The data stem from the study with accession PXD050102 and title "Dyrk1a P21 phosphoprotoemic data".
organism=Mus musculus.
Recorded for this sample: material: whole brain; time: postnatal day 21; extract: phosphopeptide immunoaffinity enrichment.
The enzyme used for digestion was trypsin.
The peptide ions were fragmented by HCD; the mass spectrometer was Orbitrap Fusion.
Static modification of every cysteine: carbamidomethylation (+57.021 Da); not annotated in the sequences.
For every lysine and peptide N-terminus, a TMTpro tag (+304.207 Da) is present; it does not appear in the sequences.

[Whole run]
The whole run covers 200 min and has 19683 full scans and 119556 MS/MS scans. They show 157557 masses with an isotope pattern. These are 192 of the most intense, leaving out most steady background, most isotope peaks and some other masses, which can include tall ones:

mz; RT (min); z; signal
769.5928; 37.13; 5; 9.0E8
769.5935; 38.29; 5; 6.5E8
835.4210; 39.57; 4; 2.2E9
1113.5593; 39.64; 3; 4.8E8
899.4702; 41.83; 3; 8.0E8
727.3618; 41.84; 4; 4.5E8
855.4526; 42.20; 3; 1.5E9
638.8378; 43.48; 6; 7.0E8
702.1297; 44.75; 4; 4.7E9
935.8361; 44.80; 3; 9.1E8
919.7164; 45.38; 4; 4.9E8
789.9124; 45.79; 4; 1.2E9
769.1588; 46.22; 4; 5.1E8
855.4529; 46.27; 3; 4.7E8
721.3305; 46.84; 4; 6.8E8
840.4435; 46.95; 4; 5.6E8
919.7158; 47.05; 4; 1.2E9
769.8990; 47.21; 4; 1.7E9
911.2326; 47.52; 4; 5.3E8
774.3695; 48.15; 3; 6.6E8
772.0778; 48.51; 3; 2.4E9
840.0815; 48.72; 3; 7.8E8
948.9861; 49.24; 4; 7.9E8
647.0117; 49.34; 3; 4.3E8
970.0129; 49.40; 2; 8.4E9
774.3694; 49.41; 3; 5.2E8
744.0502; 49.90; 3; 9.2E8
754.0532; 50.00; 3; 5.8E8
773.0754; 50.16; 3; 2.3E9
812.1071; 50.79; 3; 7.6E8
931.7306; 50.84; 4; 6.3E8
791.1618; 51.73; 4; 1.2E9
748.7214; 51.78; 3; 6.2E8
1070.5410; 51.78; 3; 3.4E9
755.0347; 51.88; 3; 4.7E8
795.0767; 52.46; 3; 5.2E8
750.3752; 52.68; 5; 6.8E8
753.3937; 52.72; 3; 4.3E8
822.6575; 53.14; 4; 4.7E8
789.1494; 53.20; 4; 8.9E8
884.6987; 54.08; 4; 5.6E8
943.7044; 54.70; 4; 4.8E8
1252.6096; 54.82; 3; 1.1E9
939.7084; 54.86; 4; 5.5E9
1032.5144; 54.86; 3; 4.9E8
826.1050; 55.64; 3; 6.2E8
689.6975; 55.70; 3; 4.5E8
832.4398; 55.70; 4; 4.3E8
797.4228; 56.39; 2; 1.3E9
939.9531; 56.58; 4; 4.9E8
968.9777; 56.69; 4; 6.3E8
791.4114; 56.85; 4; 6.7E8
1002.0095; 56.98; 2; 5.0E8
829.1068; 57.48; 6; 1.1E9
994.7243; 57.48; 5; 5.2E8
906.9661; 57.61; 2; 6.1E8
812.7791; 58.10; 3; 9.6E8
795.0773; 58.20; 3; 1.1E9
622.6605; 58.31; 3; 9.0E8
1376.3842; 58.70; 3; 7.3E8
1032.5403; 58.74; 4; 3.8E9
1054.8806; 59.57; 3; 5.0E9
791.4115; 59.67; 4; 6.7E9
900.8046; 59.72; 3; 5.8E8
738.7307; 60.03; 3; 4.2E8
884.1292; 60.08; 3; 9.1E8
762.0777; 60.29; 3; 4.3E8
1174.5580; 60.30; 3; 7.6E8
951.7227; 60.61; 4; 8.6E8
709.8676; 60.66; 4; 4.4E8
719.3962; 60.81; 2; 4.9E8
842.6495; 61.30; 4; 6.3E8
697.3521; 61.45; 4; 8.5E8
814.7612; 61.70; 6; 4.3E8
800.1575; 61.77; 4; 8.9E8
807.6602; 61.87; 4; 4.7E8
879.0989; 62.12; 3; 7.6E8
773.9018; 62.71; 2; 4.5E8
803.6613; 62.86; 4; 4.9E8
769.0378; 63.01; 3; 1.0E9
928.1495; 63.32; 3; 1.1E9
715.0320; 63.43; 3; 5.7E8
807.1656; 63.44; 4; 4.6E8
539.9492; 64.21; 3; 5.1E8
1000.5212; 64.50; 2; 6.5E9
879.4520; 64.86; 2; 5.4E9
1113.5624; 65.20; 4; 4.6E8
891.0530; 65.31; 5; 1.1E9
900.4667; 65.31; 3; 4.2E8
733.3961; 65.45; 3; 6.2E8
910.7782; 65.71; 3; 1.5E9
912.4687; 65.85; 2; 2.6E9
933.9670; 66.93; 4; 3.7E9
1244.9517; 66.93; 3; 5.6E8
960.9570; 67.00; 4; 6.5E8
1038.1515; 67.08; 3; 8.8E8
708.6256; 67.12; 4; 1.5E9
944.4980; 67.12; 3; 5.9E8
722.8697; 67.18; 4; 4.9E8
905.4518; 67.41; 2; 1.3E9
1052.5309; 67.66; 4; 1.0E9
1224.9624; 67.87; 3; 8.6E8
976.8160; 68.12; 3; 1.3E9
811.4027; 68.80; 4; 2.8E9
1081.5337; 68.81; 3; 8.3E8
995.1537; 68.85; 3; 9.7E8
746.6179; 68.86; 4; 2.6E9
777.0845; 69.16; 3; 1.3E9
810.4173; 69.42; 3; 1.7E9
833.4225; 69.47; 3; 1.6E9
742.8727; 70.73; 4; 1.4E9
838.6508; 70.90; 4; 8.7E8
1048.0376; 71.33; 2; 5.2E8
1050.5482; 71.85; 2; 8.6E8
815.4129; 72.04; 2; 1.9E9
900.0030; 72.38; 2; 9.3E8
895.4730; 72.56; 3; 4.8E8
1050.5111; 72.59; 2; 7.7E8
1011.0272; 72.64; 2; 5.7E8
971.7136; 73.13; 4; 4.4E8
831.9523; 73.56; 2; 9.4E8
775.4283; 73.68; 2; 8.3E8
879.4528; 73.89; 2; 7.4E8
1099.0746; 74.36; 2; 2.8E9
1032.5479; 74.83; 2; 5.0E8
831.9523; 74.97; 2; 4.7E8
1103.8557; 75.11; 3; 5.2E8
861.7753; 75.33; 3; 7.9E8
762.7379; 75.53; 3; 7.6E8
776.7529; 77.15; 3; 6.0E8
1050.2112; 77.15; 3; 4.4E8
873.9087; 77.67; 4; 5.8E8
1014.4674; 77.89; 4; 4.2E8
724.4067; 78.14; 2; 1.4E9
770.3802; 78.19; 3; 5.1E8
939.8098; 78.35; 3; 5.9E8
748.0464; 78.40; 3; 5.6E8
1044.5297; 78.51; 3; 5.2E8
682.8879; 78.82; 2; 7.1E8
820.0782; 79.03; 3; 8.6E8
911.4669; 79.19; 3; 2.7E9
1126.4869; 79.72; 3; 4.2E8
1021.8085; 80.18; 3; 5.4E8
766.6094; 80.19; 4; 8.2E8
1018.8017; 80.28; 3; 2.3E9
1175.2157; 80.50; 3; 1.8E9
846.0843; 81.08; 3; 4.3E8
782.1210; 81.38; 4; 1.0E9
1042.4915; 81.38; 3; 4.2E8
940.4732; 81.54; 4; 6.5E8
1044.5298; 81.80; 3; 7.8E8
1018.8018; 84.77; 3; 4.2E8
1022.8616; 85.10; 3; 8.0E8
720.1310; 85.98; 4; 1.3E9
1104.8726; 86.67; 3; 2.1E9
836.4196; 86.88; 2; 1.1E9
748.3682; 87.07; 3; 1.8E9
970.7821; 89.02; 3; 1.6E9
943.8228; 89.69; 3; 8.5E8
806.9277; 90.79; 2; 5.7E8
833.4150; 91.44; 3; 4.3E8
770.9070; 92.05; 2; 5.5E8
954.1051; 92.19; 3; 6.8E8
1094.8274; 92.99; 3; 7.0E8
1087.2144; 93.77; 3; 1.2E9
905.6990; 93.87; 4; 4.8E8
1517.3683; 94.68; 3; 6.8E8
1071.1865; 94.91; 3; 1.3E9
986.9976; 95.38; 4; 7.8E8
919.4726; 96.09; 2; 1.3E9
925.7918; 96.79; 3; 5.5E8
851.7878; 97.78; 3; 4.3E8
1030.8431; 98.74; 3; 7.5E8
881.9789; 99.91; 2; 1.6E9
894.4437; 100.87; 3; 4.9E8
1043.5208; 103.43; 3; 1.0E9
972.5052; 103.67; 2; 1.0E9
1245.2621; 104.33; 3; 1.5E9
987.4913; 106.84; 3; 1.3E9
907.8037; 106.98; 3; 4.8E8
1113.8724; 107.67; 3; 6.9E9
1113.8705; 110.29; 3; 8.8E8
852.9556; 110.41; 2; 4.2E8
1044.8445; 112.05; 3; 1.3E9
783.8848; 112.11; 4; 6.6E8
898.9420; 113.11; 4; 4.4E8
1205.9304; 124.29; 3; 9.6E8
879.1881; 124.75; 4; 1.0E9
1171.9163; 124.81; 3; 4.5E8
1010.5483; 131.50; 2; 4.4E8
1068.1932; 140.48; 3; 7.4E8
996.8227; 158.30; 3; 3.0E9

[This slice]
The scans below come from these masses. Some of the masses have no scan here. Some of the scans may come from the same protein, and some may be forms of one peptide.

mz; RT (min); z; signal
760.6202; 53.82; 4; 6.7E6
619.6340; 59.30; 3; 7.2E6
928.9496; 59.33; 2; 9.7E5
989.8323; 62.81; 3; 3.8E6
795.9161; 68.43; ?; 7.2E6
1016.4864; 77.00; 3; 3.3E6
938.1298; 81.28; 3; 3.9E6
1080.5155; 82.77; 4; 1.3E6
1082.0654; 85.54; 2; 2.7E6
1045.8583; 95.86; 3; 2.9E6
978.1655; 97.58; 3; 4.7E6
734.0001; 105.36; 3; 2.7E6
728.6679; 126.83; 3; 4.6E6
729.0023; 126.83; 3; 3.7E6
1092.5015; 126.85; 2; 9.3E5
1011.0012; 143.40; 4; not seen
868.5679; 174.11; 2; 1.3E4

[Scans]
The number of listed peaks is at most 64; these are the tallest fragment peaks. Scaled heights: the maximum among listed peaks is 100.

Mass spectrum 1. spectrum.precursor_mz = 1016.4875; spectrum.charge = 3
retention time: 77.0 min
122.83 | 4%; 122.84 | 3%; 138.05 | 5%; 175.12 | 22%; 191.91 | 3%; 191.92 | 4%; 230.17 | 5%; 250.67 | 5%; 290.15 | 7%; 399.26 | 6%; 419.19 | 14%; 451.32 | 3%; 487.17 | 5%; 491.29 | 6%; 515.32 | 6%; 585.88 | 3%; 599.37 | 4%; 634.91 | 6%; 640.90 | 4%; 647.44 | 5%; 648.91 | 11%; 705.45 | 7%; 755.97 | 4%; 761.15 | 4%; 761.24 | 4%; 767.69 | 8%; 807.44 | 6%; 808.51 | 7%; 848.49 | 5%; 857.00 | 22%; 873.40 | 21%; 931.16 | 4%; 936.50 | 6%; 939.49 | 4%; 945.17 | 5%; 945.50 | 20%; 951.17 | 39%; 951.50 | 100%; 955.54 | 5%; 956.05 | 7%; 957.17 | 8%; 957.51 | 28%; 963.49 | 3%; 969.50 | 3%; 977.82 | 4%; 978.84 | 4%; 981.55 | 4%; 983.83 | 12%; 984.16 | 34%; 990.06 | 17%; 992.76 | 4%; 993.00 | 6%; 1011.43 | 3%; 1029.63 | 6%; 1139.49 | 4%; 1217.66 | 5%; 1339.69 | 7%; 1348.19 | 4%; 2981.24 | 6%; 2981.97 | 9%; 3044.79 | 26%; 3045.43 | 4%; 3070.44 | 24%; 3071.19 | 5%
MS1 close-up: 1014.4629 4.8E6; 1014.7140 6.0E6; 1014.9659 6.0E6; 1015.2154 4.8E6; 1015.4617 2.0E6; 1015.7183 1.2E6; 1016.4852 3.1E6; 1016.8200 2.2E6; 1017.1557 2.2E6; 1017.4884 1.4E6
What each peak is: y1 = 175.12; y2 = 290.15; y3 = 419.19; y7 = 873.40; b8++ = 599.37; b9++ = 648.91; b10++ = 705.45; b11++ = 755.97; b13++ = 857.00; b4-H2O++ = 399.26; b13-NH3++ = 848.49; b15-H3PO4++ = 955.54; p-H3PO4+++ = 983.83; b15-H3PO4++ isotope = 956.05; p-H3PO4+++ isotope = 984.16
First choice: RRPTPATLVLTSDQS(ph)S(ph)PEIDEDR
Confidence: 0.90
Source protein: Protein phosphatase 1 regulatory subunit 1A (Ppp1r1a, Q9ERT9)

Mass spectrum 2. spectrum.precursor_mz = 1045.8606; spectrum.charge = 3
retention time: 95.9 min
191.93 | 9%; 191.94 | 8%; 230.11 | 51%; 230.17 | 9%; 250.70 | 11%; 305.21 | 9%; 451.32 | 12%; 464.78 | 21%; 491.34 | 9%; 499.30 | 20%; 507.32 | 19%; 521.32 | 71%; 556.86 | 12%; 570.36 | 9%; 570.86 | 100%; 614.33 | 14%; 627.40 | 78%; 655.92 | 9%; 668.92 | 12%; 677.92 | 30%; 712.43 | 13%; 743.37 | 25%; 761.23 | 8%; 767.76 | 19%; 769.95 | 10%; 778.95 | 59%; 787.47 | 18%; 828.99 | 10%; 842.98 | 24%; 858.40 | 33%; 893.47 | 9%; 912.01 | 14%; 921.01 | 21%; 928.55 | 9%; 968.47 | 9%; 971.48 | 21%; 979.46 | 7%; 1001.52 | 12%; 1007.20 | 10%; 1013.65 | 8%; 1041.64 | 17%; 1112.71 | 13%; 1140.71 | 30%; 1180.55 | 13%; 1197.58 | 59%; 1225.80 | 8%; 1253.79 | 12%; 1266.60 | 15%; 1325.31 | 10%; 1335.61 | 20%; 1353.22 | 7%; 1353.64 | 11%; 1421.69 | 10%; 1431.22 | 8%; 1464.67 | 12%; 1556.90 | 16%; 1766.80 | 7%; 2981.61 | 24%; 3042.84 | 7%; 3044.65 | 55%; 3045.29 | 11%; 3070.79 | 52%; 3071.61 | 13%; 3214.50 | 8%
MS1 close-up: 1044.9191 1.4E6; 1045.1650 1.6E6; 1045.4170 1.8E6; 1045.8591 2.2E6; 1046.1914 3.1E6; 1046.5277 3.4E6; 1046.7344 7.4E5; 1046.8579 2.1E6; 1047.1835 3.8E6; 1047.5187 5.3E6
What each peak is: y2 = 230.11; y4 = 499.30; y5 = 614.33; y6 = 743.37; y7 = 858.40; y8 = 971.48; y10 = 1197.58; b6 = 928.55; b6++ = 464.78; b7 = 1041.64; b7++ = 521.32; b8 = 1140.71; b8++ = 570.86; b9 = 1253.79; b9++ = 627.40; b10++ = 677.92; b12 = 1556.90; b12++ = 778.95; b13++ = 842.98; y10-NH3 = 1180.55; y11-H3PO4 = 1266.60; y12-H3PO4 = 1353.64; b10-H2O++ = 668.92; b11-H2O++ = 712.43; b12-H2O++ = 769.95; b15-H3PO4++ = 921.01; a8 = 1112.71; a9 = 1225.80; whole tag = 305.21
First choice: RPTPATLVLTSDQSS(ph)PEIDEDRIPN
Confidence: 0.98
Source protein: Protein phosphatase 1 regulatory subunit 1A (Ppp1r1a, Q9ERT9)

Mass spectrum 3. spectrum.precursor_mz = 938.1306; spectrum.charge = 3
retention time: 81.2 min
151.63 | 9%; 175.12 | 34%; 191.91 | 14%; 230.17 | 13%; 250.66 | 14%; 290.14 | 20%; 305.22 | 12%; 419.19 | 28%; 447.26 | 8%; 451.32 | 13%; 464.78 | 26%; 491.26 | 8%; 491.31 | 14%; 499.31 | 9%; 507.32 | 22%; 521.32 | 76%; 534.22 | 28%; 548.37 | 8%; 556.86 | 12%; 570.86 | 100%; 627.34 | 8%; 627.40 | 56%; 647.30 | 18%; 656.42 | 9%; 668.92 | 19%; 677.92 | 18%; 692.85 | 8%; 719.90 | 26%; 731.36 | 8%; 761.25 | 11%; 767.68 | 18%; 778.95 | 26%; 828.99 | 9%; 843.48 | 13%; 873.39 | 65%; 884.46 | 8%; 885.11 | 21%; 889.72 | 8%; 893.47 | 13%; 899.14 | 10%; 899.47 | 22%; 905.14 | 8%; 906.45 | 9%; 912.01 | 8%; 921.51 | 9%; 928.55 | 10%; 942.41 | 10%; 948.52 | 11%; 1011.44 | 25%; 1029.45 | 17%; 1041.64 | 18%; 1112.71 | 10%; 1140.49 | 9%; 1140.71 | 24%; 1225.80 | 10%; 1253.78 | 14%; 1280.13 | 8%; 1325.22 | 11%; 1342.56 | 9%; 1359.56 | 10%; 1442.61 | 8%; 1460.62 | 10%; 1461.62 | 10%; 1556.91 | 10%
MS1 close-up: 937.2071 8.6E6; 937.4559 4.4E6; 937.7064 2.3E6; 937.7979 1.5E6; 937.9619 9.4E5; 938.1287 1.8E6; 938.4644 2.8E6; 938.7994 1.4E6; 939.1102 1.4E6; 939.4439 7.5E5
What each peak is: y1 = 175.12; y2 = 290.14; y3 = 419.19; y4 = 534.22; y5 = 647.30; y7 = 873.39; y16++ = 942.41; b6 = 928.55; b6++ = 464.78; b7 = 1041.64; b7++ = 521.32; b8 = 1140.71; b8++ = 570.86; b9 = 1253.78; b9++ = 627.40; b10++ = 677.92; b12++ = 778.95; y9-H3PO4 = 1029.45; y12-H3PO4 = 1359.56; y13-H3PO4 = 1460.62; b10-H2O++ = 668.92; a8 = 1112.71; a9 = 1225.80; p-H3PO4+++ = 905.14; whole tag = 305.22; y13-H3PO4 isotope = 1461.62
First choice: RPTPATLVLTSDQSS(ph)PEIDEDR selected as M+1
Confidence: 0.85
Alternative assignments: RPTPATLVLTSDQS(ph)SPEIDEDR selected as M+1 - 0.10
Same sequence; the site is what is uncertain.
Source protein: Protein phosphatase 1 regulatory subunit 1A (Ppp1r1a, Q9ERT9)

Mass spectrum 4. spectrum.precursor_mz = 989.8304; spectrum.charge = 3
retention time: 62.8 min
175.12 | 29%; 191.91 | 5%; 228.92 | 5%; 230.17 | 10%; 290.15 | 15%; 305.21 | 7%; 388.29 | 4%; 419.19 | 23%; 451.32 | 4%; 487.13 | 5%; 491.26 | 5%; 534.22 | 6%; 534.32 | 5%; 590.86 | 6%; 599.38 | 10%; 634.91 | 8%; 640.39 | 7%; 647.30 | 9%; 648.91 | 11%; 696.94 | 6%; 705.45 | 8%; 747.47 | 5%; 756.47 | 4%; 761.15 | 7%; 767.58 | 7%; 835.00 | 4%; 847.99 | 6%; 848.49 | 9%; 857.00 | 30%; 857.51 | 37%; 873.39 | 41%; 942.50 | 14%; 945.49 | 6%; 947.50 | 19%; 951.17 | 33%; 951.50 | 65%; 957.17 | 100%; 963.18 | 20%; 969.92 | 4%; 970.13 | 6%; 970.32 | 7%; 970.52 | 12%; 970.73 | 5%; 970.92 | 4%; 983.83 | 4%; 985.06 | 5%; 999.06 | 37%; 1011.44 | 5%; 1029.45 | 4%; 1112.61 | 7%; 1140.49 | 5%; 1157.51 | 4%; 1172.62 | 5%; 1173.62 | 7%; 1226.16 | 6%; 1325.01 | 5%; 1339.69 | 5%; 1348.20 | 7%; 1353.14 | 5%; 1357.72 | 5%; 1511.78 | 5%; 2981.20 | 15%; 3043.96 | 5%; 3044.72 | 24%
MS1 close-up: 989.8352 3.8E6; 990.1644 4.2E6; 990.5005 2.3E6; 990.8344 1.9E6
Against scan 1, the neutral mass is about 79.97 Da lighter. The peaks in common include scan 1's b8++, b9++, b10++, b13++, y1, y2, y3 and y7.
What each peak is: y1 = 175.12; y2 = 290.15; y3 = 419.19; y4 = 534.22; y5 = 647.30; y7 = 873.39; b8++ = 599.38; b9++ = 648.91; b10++ = 705.45; b13++ = 857.00; b21++ = 1339.69; y9-H3PO4 = 1029.45; y10-H3PO4 = 1157.51; b7-NH3++ = 534.32; b8-NH3++ = 590.86; b9-NH3++ = 640.39; b10-NH3++ = 696.94; b11-NH3++ = 747.47; b13-H2O++ = 847.99; b13-NH3++ = 848.49; b16-H3PO4++ = 999.06; b20-H3PO4++ = 1226.16; b22-H3PO4++ = 1348.20; p-H3PO4+++ = 957.17; p-H2O+++ = 983.83; whole tag = 305.21; b13++ isotope = 857.51
First choice: RRPTPATLVLTSDQSS(ph)PEIDEDR
Confidence: 0.98
Source protein: Protein phosphatase 1 regulatory subunit 1A (Ppp1r1a, Q9ERT9)

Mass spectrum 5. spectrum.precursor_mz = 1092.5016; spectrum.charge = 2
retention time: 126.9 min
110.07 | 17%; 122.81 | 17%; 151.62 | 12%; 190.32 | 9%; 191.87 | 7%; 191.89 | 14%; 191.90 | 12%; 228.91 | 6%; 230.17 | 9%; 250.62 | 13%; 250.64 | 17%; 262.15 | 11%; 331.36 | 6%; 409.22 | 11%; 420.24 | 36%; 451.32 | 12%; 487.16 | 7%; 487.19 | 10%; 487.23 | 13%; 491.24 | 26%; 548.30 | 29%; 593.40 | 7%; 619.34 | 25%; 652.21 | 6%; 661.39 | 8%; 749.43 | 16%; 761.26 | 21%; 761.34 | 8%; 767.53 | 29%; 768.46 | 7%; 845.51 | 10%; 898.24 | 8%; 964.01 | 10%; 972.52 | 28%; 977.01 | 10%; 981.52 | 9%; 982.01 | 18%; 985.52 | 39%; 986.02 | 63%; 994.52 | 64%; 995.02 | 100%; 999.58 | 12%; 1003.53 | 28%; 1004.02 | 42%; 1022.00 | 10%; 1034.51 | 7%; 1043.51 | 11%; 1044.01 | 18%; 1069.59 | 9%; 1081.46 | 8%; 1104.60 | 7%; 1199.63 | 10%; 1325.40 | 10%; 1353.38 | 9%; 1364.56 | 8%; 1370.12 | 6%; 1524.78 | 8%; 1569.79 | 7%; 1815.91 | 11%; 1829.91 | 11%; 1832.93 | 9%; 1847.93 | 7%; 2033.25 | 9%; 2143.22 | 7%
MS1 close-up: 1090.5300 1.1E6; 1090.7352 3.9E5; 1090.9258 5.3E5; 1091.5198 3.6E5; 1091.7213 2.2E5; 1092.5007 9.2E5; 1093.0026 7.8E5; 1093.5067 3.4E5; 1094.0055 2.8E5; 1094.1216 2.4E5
What each peak is: y2 = 262.15; y3 = 409.22; y6 = 749.43; y8 = 999.58; b1 = 420.24; b2 = 548.30; b3 = 619.34; y10-H3PO4 = 1199.63; p-H3PO4++ = 1043.51; immonium H = 110.07; p-H3PO4++ isotope = 1044.01
First choice: DQATS(ph)MS(ph)HINLLFSR
Confidence: 0.35
Alternative assignments: DQAT(ph)SMS(ph)HINLLFSR - 0.35; DQAT(ph)S(ph)MSHINLLFSR - 0.30
Same sequence; the site is what is uncertain.
Source protein: Family with sequence similarity 171, member A1 (Fam171a1, A2ATK9)

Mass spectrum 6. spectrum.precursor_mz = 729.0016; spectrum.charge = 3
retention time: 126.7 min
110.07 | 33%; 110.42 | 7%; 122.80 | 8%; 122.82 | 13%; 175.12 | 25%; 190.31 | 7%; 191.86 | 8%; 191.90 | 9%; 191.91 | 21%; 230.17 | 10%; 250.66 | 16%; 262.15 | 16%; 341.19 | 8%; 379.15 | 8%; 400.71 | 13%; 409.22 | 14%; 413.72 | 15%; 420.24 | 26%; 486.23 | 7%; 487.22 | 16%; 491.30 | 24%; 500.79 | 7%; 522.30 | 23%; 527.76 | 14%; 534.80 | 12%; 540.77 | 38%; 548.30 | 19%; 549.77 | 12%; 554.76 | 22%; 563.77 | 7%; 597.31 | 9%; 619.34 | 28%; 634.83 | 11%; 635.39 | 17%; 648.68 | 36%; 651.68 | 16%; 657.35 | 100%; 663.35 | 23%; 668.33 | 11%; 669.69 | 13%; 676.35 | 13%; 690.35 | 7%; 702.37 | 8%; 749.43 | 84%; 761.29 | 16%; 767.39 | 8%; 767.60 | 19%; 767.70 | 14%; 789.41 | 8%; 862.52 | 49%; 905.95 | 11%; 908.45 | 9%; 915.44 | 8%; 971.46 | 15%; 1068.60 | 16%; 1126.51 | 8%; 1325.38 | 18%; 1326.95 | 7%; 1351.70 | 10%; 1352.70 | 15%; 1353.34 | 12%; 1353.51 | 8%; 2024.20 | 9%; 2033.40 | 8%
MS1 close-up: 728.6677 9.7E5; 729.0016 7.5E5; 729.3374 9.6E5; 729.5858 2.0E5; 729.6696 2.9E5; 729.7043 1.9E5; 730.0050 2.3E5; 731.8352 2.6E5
What each peak is: y1 = 175.12; y2 = 262.15; y3 = 409.22; y4 = 522.30; y5 = 635.39; y6 = 749.43; y7 = 862.52; b1 = 420.24; b2 = 548.30; b3 = 619.34; y9-H3PO4 = 1068.60; y9-H3PO4++ = 534.80; b4-H3PO4 = 702.37; b5-H3PO4 = 789.41; immonium H = 110.07
First choice: DQAT(ph)SMS(ph)HINLLFSR selected as M+1
Confidence: 0.55
Alternative assignments: DQATS(ph)MS(ph)HINLLFSR selected as M+1 - 0.45
Same sequence; the site is what is uncertain.
Source protein: Family with sequence similarity 171, member A1 (Fam171a1, A2ATK9)

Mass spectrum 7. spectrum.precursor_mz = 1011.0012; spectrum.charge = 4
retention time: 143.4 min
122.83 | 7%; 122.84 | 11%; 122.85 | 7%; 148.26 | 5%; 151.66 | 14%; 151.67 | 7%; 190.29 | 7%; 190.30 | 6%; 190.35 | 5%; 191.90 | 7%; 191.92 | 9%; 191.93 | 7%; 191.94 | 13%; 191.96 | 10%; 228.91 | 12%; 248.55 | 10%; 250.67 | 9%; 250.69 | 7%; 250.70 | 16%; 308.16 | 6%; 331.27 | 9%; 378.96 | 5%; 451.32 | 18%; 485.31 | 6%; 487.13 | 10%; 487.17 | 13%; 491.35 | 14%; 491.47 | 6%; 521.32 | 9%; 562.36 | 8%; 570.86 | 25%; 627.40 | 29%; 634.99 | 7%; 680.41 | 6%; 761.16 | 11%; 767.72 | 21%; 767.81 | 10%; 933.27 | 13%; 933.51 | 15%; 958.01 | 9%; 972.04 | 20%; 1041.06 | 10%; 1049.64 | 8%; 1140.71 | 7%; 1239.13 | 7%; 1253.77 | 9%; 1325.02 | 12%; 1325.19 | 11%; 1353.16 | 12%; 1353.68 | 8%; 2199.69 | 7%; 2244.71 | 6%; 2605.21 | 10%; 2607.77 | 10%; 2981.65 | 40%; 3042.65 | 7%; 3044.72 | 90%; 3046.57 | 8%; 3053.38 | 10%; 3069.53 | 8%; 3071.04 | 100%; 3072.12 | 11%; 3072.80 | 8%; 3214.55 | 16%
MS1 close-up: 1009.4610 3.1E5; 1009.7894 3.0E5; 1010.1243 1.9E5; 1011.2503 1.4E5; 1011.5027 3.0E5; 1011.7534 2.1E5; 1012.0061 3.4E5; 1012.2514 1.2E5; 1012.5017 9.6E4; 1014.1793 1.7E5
What each peak is: y1 = 451.32; y9++ = 680.41; y14++ = 972.04; y24 = 3214.55; b7++ = 521.32; b8 = 1140.71; b8++ = 570.86; b9 = 1253.77; b9++ = 627.40
First choice: RPTPATLVLTS(ph)DQS(ph)S(ph)PEIDEDRIPNSLLK
Confidence: 0.40
Alternative assignments: RPTPATLVLT(ph)S(ph)DQSS(ph)PEIDEDRIPNSLLK - 0.20; RPTPATLVLT(ph)SDQS(ph)S(ph)PEIDEDRIPNSLLK - 0.15
Same sequence; the site is what is uncertain.
Source protein: Protein phosphatase 1 regulatory subunit 1A (Ppp1r1a, Q9ERT9), if the peptide is right

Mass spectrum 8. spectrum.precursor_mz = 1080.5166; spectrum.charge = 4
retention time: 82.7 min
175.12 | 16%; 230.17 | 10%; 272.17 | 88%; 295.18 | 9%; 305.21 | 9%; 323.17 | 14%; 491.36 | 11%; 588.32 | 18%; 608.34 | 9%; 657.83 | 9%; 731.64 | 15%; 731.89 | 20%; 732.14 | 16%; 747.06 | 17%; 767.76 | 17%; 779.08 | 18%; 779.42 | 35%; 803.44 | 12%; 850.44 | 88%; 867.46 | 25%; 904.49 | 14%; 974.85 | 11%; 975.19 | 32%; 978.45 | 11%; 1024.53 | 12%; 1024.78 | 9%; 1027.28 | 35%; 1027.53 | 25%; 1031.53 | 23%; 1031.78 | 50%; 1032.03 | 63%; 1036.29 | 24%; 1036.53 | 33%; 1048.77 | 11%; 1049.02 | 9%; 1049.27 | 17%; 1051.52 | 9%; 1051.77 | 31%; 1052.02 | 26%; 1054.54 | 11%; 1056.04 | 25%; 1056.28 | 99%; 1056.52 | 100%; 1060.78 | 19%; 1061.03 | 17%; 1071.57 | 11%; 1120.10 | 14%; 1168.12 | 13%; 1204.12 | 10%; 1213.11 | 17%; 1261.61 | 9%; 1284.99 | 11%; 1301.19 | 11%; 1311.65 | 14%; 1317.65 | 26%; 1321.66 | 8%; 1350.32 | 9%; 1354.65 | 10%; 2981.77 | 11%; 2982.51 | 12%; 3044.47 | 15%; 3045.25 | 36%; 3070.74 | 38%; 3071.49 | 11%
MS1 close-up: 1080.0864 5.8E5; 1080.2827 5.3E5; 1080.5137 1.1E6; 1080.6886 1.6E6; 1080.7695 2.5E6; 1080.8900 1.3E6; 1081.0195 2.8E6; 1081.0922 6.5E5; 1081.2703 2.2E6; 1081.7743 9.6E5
What each peak is: none
First choice: unidentified

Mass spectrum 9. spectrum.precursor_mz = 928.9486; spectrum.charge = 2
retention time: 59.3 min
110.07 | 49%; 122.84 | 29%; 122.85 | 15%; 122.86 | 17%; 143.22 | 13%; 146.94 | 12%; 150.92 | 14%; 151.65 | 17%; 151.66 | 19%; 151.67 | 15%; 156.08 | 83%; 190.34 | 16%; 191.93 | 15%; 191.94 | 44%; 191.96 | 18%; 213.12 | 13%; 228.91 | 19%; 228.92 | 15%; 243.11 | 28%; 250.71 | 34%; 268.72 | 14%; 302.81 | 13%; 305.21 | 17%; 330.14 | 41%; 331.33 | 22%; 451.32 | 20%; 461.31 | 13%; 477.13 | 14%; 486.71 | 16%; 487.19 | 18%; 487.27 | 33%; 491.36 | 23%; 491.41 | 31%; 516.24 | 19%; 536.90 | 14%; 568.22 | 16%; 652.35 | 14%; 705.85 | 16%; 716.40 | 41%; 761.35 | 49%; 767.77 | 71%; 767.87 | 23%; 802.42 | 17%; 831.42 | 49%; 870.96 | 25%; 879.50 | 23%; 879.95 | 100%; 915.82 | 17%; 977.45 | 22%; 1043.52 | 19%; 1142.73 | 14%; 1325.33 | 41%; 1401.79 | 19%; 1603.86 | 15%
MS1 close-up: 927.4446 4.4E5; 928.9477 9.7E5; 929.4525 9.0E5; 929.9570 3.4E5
What each peak is: y1 = 156.08; y2 = 243.11; y3 = 330.14; y5 = 516.24; y10 = 1043.52; b1 = 461.31; b5 = 977.45; b4-H3PO4 = 716.40; b13-H3PO4++ = 802.42; p-H3PO4++ = 879.95; immonium H = 110.07; whole tag = 305.21
First choice: RAS(ph)DYPGPLSVSSH
Confidence: 0.99
Source protein: Family with sequence similarity 171, member A1 (Fam171a1, A2ATK9)

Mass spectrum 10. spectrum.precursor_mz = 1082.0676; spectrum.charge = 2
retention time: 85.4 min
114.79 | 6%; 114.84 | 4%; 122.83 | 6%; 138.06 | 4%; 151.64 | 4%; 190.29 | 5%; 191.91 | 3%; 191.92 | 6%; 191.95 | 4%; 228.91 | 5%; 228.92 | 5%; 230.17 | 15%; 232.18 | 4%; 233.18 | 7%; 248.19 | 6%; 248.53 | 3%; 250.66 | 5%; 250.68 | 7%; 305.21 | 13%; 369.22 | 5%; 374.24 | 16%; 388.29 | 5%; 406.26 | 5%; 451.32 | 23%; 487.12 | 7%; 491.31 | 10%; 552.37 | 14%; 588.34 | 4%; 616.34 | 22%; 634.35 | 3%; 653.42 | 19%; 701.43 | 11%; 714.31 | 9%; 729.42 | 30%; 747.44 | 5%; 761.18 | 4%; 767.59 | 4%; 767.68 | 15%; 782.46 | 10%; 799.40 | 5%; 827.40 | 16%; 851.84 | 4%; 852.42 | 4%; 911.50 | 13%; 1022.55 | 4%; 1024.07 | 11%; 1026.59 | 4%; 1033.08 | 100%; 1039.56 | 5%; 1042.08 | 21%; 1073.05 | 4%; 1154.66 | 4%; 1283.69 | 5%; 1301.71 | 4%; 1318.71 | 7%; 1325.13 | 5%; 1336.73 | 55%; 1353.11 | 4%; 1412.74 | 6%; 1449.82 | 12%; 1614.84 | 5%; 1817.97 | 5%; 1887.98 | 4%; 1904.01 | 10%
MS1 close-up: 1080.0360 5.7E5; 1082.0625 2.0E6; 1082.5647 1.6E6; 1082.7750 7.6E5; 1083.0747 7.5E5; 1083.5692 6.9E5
What each peak is: y1 = 451.32; y2 = 552.37; y3 = 653.42; y4 = 782.46; y5 = 911.50; y6 = 1039.56; y9 = 1336.73; y10 = 1449.82; b4 = 714.31; b5 = 827.40; y9-H2O = 1318.71; b4-H3PO4 = 616.34; b5-H3PO4 = 729.42; b8-H3PO4 = 1026.59; b9-H3PO4 = 1154.66; b10-H3PO4 = 1283.69; b11-H3PO4 = 1412.74; b13-H3PO4 = 1614.84; a5 = 799.40; p-H3PO4++ = 1033.08; p-H2O++ = 1073.05; whole tag = 305.21
First choice: S(ph)GGQLPSLQEETTK
Confidence: 0.99
Source protein: Family with sequence similarity 171, member A1 (Fam171a1, A2ATK9)

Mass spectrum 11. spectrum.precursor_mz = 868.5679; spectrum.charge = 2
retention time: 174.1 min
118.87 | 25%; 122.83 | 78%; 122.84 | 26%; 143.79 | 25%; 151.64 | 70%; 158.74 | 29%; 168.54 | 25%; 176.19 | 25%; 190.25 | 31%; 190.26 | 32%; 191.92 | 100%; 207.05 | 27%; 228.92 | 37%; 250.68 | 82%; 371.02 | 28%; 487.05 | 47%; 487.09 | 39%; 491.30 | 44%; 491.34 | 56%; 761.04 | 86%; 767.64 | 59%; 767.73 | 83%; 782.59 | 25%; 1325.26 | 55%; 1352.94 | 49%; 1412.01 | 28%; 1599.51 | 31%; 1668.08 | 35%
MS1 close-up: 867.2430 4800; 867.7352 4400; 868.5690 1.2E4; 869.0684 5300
What each peak is: none
First choice: unidentified

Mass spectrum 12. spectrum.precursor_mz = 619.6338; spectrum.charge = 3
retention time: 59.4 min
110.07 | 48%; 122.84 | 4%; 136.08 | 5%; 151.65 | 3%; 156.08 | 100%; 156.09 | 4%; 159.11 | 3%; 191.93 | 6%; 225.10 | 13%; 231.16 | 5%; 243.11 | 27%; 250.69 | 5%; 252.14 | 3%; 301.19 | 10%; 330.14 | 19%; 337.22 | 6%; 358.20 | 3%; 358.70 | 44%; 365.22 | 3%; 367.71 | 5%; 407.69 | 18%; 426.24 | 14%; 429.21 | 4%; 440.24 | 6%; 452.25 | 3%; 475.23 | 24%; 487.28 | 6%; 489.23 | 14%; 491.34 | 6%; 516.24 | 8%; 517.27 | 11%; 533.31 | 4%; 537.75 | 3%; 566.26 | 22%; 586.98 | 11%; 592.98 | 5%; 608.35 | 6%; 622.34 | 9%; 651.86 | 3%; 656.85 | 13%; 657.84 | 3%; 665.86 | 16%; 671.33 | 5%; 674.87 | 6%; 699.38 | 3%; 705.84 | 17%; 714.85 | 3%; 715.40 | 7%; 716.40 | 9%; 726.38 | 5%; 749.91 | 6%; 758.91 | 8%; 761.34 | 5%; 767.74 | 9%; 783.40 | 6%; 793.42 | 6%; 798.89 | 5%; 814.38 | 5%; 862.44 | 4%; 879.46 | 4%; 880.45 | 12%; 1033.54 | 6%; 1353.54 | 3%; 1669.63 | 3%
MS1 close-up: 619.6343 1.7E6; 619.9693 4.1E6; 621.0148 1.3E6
The same neutral mass as scan 9, at another charge and at about the same time. The peaks in common include that scan's y1, y2, y3 and y5.
What each peak is: y1 = 156.08; y2 = 243.11; y3 = 330.14; y4 = 429.21; y5 = 516.24; y7 = 726.38; y8 = 783.40; y9 = 880.45; b1++ = 231.16; b4 = 814.38; b4++ = 407.69; b5++ = 489.23; b6++ = 537.75; b7++ = 566.26; b9++ = 671.33; b10++ = 714.85; y2-H2O = 225.10; y9-H2O = 862.44; b3-H3PO4++ = 301.19; b4-H3PO4 = 716.40; b4-H3PO4++ = 358.70; b5-H3PO4 = 879.46; b5-H3PO4++ = 440.24; b7-H3PO4 = 1033.54; b7-H3PO4++ = 517.27; b9-H3PO4++ = 622.34; b10-H3PO4++ = 665.86; b10-H2O++ = 705.84; b11-H3PO4++ = 715.40; b12-H3PO4++ = 758.91; b12-H2O++ = 798.89; p-H3PO4+++ = 586.98; int PGP = 252.14; int PGPL = 365.22; int PGPLS = 452.25; immonium H = 110.07; immonium Y = 136.08
First choice: RAS(ph)DYPGPLSVSSH
Confidence: 0.99
Source protein: Family with sequence similarity 171, member A1 (Fam171a1, A2ATK9)

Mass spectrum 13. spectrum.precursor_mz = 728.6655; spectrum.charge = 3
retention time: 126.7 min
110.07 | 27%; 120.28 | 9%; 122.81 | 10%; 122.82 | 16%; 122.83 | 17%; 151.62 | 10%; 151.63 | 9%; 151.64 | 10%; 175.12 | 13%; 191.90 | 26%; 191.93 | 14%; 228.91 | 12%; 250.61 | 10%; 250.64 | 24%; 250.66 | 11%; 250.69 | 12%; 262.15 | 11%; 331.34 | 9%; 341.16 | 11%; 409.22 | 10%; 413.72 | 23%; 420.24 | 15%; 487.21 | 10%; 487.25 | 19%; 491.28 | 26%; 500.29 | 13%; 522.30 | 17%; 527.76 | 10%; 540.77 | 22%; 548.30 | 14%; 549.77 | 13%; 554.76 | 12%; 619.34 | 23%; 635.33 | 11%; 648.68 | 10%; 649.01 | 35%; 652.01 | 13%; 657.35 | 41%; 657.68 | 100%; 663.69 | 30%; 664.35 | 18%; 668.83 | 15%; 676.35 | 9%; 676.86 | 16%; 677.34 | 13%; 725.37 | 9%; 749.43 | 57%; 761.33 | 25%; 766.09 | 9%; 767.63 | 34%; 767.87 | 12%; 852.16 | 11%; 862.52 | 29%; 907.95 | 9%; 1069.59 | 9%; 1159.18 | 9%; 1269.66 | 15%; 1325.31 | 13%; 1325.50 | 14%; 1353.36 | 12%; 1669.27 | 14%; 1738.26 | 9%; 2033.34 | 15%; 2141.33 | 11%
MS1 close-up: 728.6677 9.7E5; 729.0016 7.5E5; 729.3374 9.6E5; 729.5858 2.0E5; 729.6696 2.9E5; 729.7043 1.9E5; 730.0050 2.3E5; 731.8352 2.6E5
What each peak is: y1 = 175.12; y2 = 262.15; y3 = 409.22; y4 = 522.30; y6 = 749.43; y7 = 862.52; y8++ = 500.29; b1 = 420.24; b2 = 548.30; b3 = 619.34; y8-H2O++ = 491.28; immonium H = 110.07
First choice: DQAT(ph)S(ph)MSHINLLFSR
Confidence: 0.50
Alternative assignments: DQATS(ph)MS(ph)HINLLFSR - 0.35; DQAT(ph)SMS(ph)HINLLFSR - 0.15
Same sequence; the site is what is uncertain.
Source protein: Family with sequence similarity 171, member A1 (Fam171a1, A2ATK9)

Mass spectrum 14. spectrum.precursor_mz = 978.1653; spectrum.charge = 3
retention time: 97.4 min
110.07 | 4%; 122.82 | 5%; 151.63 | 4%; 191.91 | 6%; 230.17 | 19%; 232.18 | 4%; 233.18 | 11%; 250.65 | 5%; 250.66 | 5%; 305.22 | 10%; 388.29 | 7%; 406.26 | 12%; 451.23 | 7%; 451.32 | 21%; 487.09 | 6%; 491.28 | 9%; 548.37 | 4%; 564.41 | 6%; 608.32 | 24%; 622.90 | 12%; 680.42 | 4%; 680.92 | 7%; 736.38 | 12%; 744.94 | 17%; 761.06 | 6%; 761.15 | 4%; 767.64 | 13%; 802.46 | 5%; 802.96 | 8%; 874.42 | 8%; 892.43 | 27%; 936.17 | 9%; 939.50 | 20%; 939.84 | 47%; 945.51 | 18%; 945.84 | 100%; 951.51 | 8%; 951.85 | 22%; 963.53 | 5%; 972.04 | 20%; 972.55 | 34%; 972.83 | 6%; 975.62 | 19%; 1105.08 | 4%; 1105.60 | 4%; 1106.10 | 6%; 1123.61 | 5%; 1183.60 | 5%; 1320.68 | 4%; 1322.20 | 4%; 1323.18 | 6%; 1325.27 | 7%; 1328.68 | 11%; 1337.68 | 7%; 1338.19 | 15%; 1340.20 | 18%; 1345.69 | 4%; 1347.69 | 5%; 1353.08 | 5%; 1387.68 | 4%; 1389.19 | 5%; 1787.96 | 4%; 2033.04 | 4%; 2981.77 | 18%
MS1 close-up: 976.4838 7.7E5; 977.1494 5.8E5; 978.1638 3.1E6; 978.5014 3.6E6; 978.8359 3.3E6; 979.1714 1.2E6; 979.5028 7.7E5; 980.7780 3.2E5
What each peak is: y1 = 451.32; y2 = 564.41; y6 = 975.62; y8++ = 622.90; y9++ = 680.42; y10++ = 744.94; y11++ = 802.46; y14++ = 972.04; b1 = 406.26; b3 = 608.32; b4 = 736.38; y14-NH3++ = 963.53; b6-H3PO4 = 892.43; p-H3PO4+++ = 945.51; whole tag = 305.22; y11++ isotope = 802.96; y14++ isotope = 972.55
First choice: TSDQSS(ph)PEIDEDRIPNSLLK
Confidence: 0.85
Alternative assignments: TSDQS(ph)SPEIDEDRIPNSLLK - 0.15
Same sequence; the site is what is uncertain.
Source protein: Protein phosphatase 1 regulatory subunit 1A (Ppp1r1a, Q9ERT9)

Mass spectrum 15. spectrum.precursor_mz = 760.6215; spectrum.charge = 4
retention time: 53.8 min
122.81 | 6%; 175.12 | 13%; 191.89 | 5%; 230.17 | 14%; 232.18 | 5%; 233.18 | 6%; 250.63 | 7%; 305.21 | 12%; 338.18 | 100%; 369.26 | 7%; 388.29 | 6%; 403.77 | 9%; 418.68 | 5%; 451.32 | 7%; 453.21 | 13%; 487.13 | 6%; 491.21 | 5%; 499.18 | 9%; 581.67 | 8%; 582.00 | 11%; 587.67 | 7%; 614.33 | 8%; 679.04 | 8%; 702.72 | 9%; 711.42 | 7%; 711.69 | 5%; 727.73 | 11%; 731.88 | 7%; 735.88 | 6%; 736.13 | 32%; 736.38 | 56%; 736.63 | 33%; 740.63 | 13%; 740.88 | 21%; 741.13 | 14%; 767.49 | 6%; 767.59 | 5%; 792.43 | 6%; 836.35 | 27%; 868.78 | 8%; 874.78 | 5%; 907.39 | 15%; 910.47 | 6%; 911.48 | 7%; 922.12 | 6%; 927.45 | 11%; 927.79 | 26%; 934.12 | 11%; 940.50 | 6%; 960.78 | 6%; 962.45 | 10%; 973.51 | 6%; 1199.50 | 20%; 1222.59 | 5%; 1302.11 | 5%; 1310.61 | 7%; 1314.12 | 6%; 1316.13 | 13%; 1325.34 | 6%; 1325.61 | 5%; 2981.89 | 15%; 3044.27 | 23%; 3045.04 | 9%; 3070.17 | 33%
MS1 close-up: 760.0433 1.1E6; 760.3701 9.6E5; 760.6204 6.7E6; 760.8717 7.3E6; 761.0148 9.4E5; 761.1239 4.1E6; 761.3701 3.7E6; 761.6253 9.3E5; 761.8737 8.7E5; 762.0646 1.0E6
What each peak is: y1 = 175.12; y2 = 338.18; y3 = 453.21; y7 = 836.35; y7++ = 418.68; y8 = 907.39; y10 = 1199.50; b1++ = 369.26; b7+++ = 614.33; b9+++ = 711.69; b2-H3PO4++ = 403.77; p-H3PO4++++ = 736.13; int PGNDD = 499.18; whole tag = 305.21; p-H3PO4++++ isotope = 736.38; p-H3PO4++++ 2nd isotope = 736.63
First choice: KS(ph)MEKEDYEAPGNDDYR
Confidence: 0.98
Source protein: Family with sequence similarity 171, member A1 (Fam171a1, A2ATK9)

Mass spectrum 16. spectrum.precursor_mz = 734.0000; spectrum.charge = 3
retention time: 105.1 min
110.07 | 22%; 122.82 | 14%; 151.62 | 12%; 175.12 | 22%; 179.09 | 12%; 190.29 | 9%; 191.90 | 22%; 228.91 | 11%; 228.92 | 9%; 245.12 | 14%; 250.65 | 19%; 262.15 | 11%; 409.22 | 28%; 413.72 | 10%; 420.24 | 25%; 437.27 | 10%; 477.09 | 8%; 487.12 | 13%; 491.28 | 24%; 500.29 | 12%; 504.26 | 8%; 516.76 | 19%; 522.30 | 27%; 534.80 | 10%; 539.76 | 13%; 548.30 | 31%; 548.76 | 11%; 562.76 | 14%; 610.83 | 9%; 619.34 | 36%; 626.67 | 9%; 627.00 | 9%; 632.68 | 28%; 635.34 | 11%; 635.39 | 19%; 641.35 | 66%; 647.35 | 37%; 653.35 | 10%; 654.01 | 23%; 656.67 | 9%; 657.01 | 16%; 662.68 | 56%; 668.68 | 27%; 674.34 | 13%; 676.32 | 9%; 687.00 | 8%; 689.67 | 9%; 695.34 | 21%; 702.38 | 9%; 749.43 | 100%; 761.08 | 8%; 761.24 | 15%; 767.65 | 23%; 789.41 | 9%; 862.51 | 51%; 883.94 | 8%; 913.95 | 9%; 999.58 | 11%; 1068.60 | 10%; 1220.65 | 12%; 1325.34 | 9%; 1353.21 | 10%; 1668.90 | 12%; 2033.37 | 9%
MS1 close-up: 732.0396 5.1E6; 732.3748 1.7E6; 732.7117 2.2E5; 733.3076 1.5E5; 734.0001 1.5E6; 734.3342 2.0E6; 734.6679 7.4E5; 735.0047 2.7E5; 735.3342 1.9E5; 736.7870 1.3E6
What each peak is: y1 = 175.12; y2 = 262.15; y3 = 409.22; y4 = 522.30; y5 = 635.39; y6 = 749.43; y7 = 862.51; y8 = 999.58; y8++ = 500.29; b1 = 420.24; b2 = 548.30; b3 = 619.34; y2-NH3 = 245.12; y9-H3PO4 = 1068.60; y9-H3PO4++ = 534.80; b4-H2O = 702.38; b5-H3PO4 = 789.41; immonium H = 110.07
First choice: DQATS(ph)M(ox)S(ph)HINLLFSR
Confidence: 0.65
Alternative assignments: DQAT(ph)SM(ox)S(ph)HINLLFSR - 0.35
Same sequence; the site is what is uncertain.
Source protein: Family with sequence similarity 171, member A1 (Fam171a1, A2ATK9)

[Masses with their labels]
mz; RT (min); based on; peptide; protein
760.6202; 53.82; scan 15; KS(ph)MEKEDYEAPGNDDYR; Fam171a1
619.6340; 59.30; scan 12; RAS(ph)DYPGPLSVSSH; Fam171a1
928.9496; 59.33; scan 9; RAS(ph)DYPGPLSVSSH; Fam171a1
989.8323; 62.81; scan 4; RRPTPATLVLTSDQSS(ph)PEIDEDR; Ppp1r1a
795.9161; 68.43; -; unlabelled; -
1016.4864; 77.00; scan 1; RRPTPATLVLTSDQS(ph)S(ph)PEIDEDR; Ppp1r1a
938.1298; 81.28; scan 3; RPTPATLVLTSDQSS(ph)PEIDEDR selected as M+1 (site uncertain); Ppp1r1a
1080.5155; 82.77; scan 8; unlabelled; -
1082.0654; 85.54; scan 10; S(ph)GGQLPSLQEETTK; Fam171a1
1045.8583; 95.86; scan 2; RPTPATLVLTSDQSS(ph)PEIDEDRIPN; Ppp1r1a
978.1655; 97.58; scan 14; TSDQSS(ph)PEIDEDRIPNSLLK (site uncertain); Ppp1r1a
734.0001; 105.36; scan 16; DQATS(ph)M(ox)S(ph)HINLLFSR (site uncertain); Fam171a1
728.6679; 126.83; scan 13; DQAT(ph)S(ph)MSHINLLFSR (site uncertain); Fam171a1
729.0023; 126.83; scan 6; DQAT(ph)SMS(ph)HINLLFSR selected as M+1 (site uncertain); Fam171a1
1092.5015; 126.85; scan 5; DQATS(ph)MS(ph)HINLLFSR (site uncertain); Fam171a1
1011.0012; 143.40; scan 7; RPTPATLVLTS(ph)DQS(ph)S(ph)PEIDEDRIPNSLLK (only a guess); Ppp1r1a, if the peptide is right
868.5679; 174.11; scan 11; unlabelled; -

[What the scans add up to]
- Scans 1, 2, 3, 4 and 14: 4 peptides of Protein phosphatase 1 regulatory subunit 1A (Ppp1r1a, Q9ERT9). These scans cover residues 32-61 of its 171 residues. Scan 7 may belong here too.
- Scans 5, 6, 9, 10, 12, 13, 15 and 16: 4 peptides of Family with sequence similarity 171, member A1 (Fam171a1, A2ATK9). These scans cover residues 354-382, 470-486 and 824-837 of its 892 residues.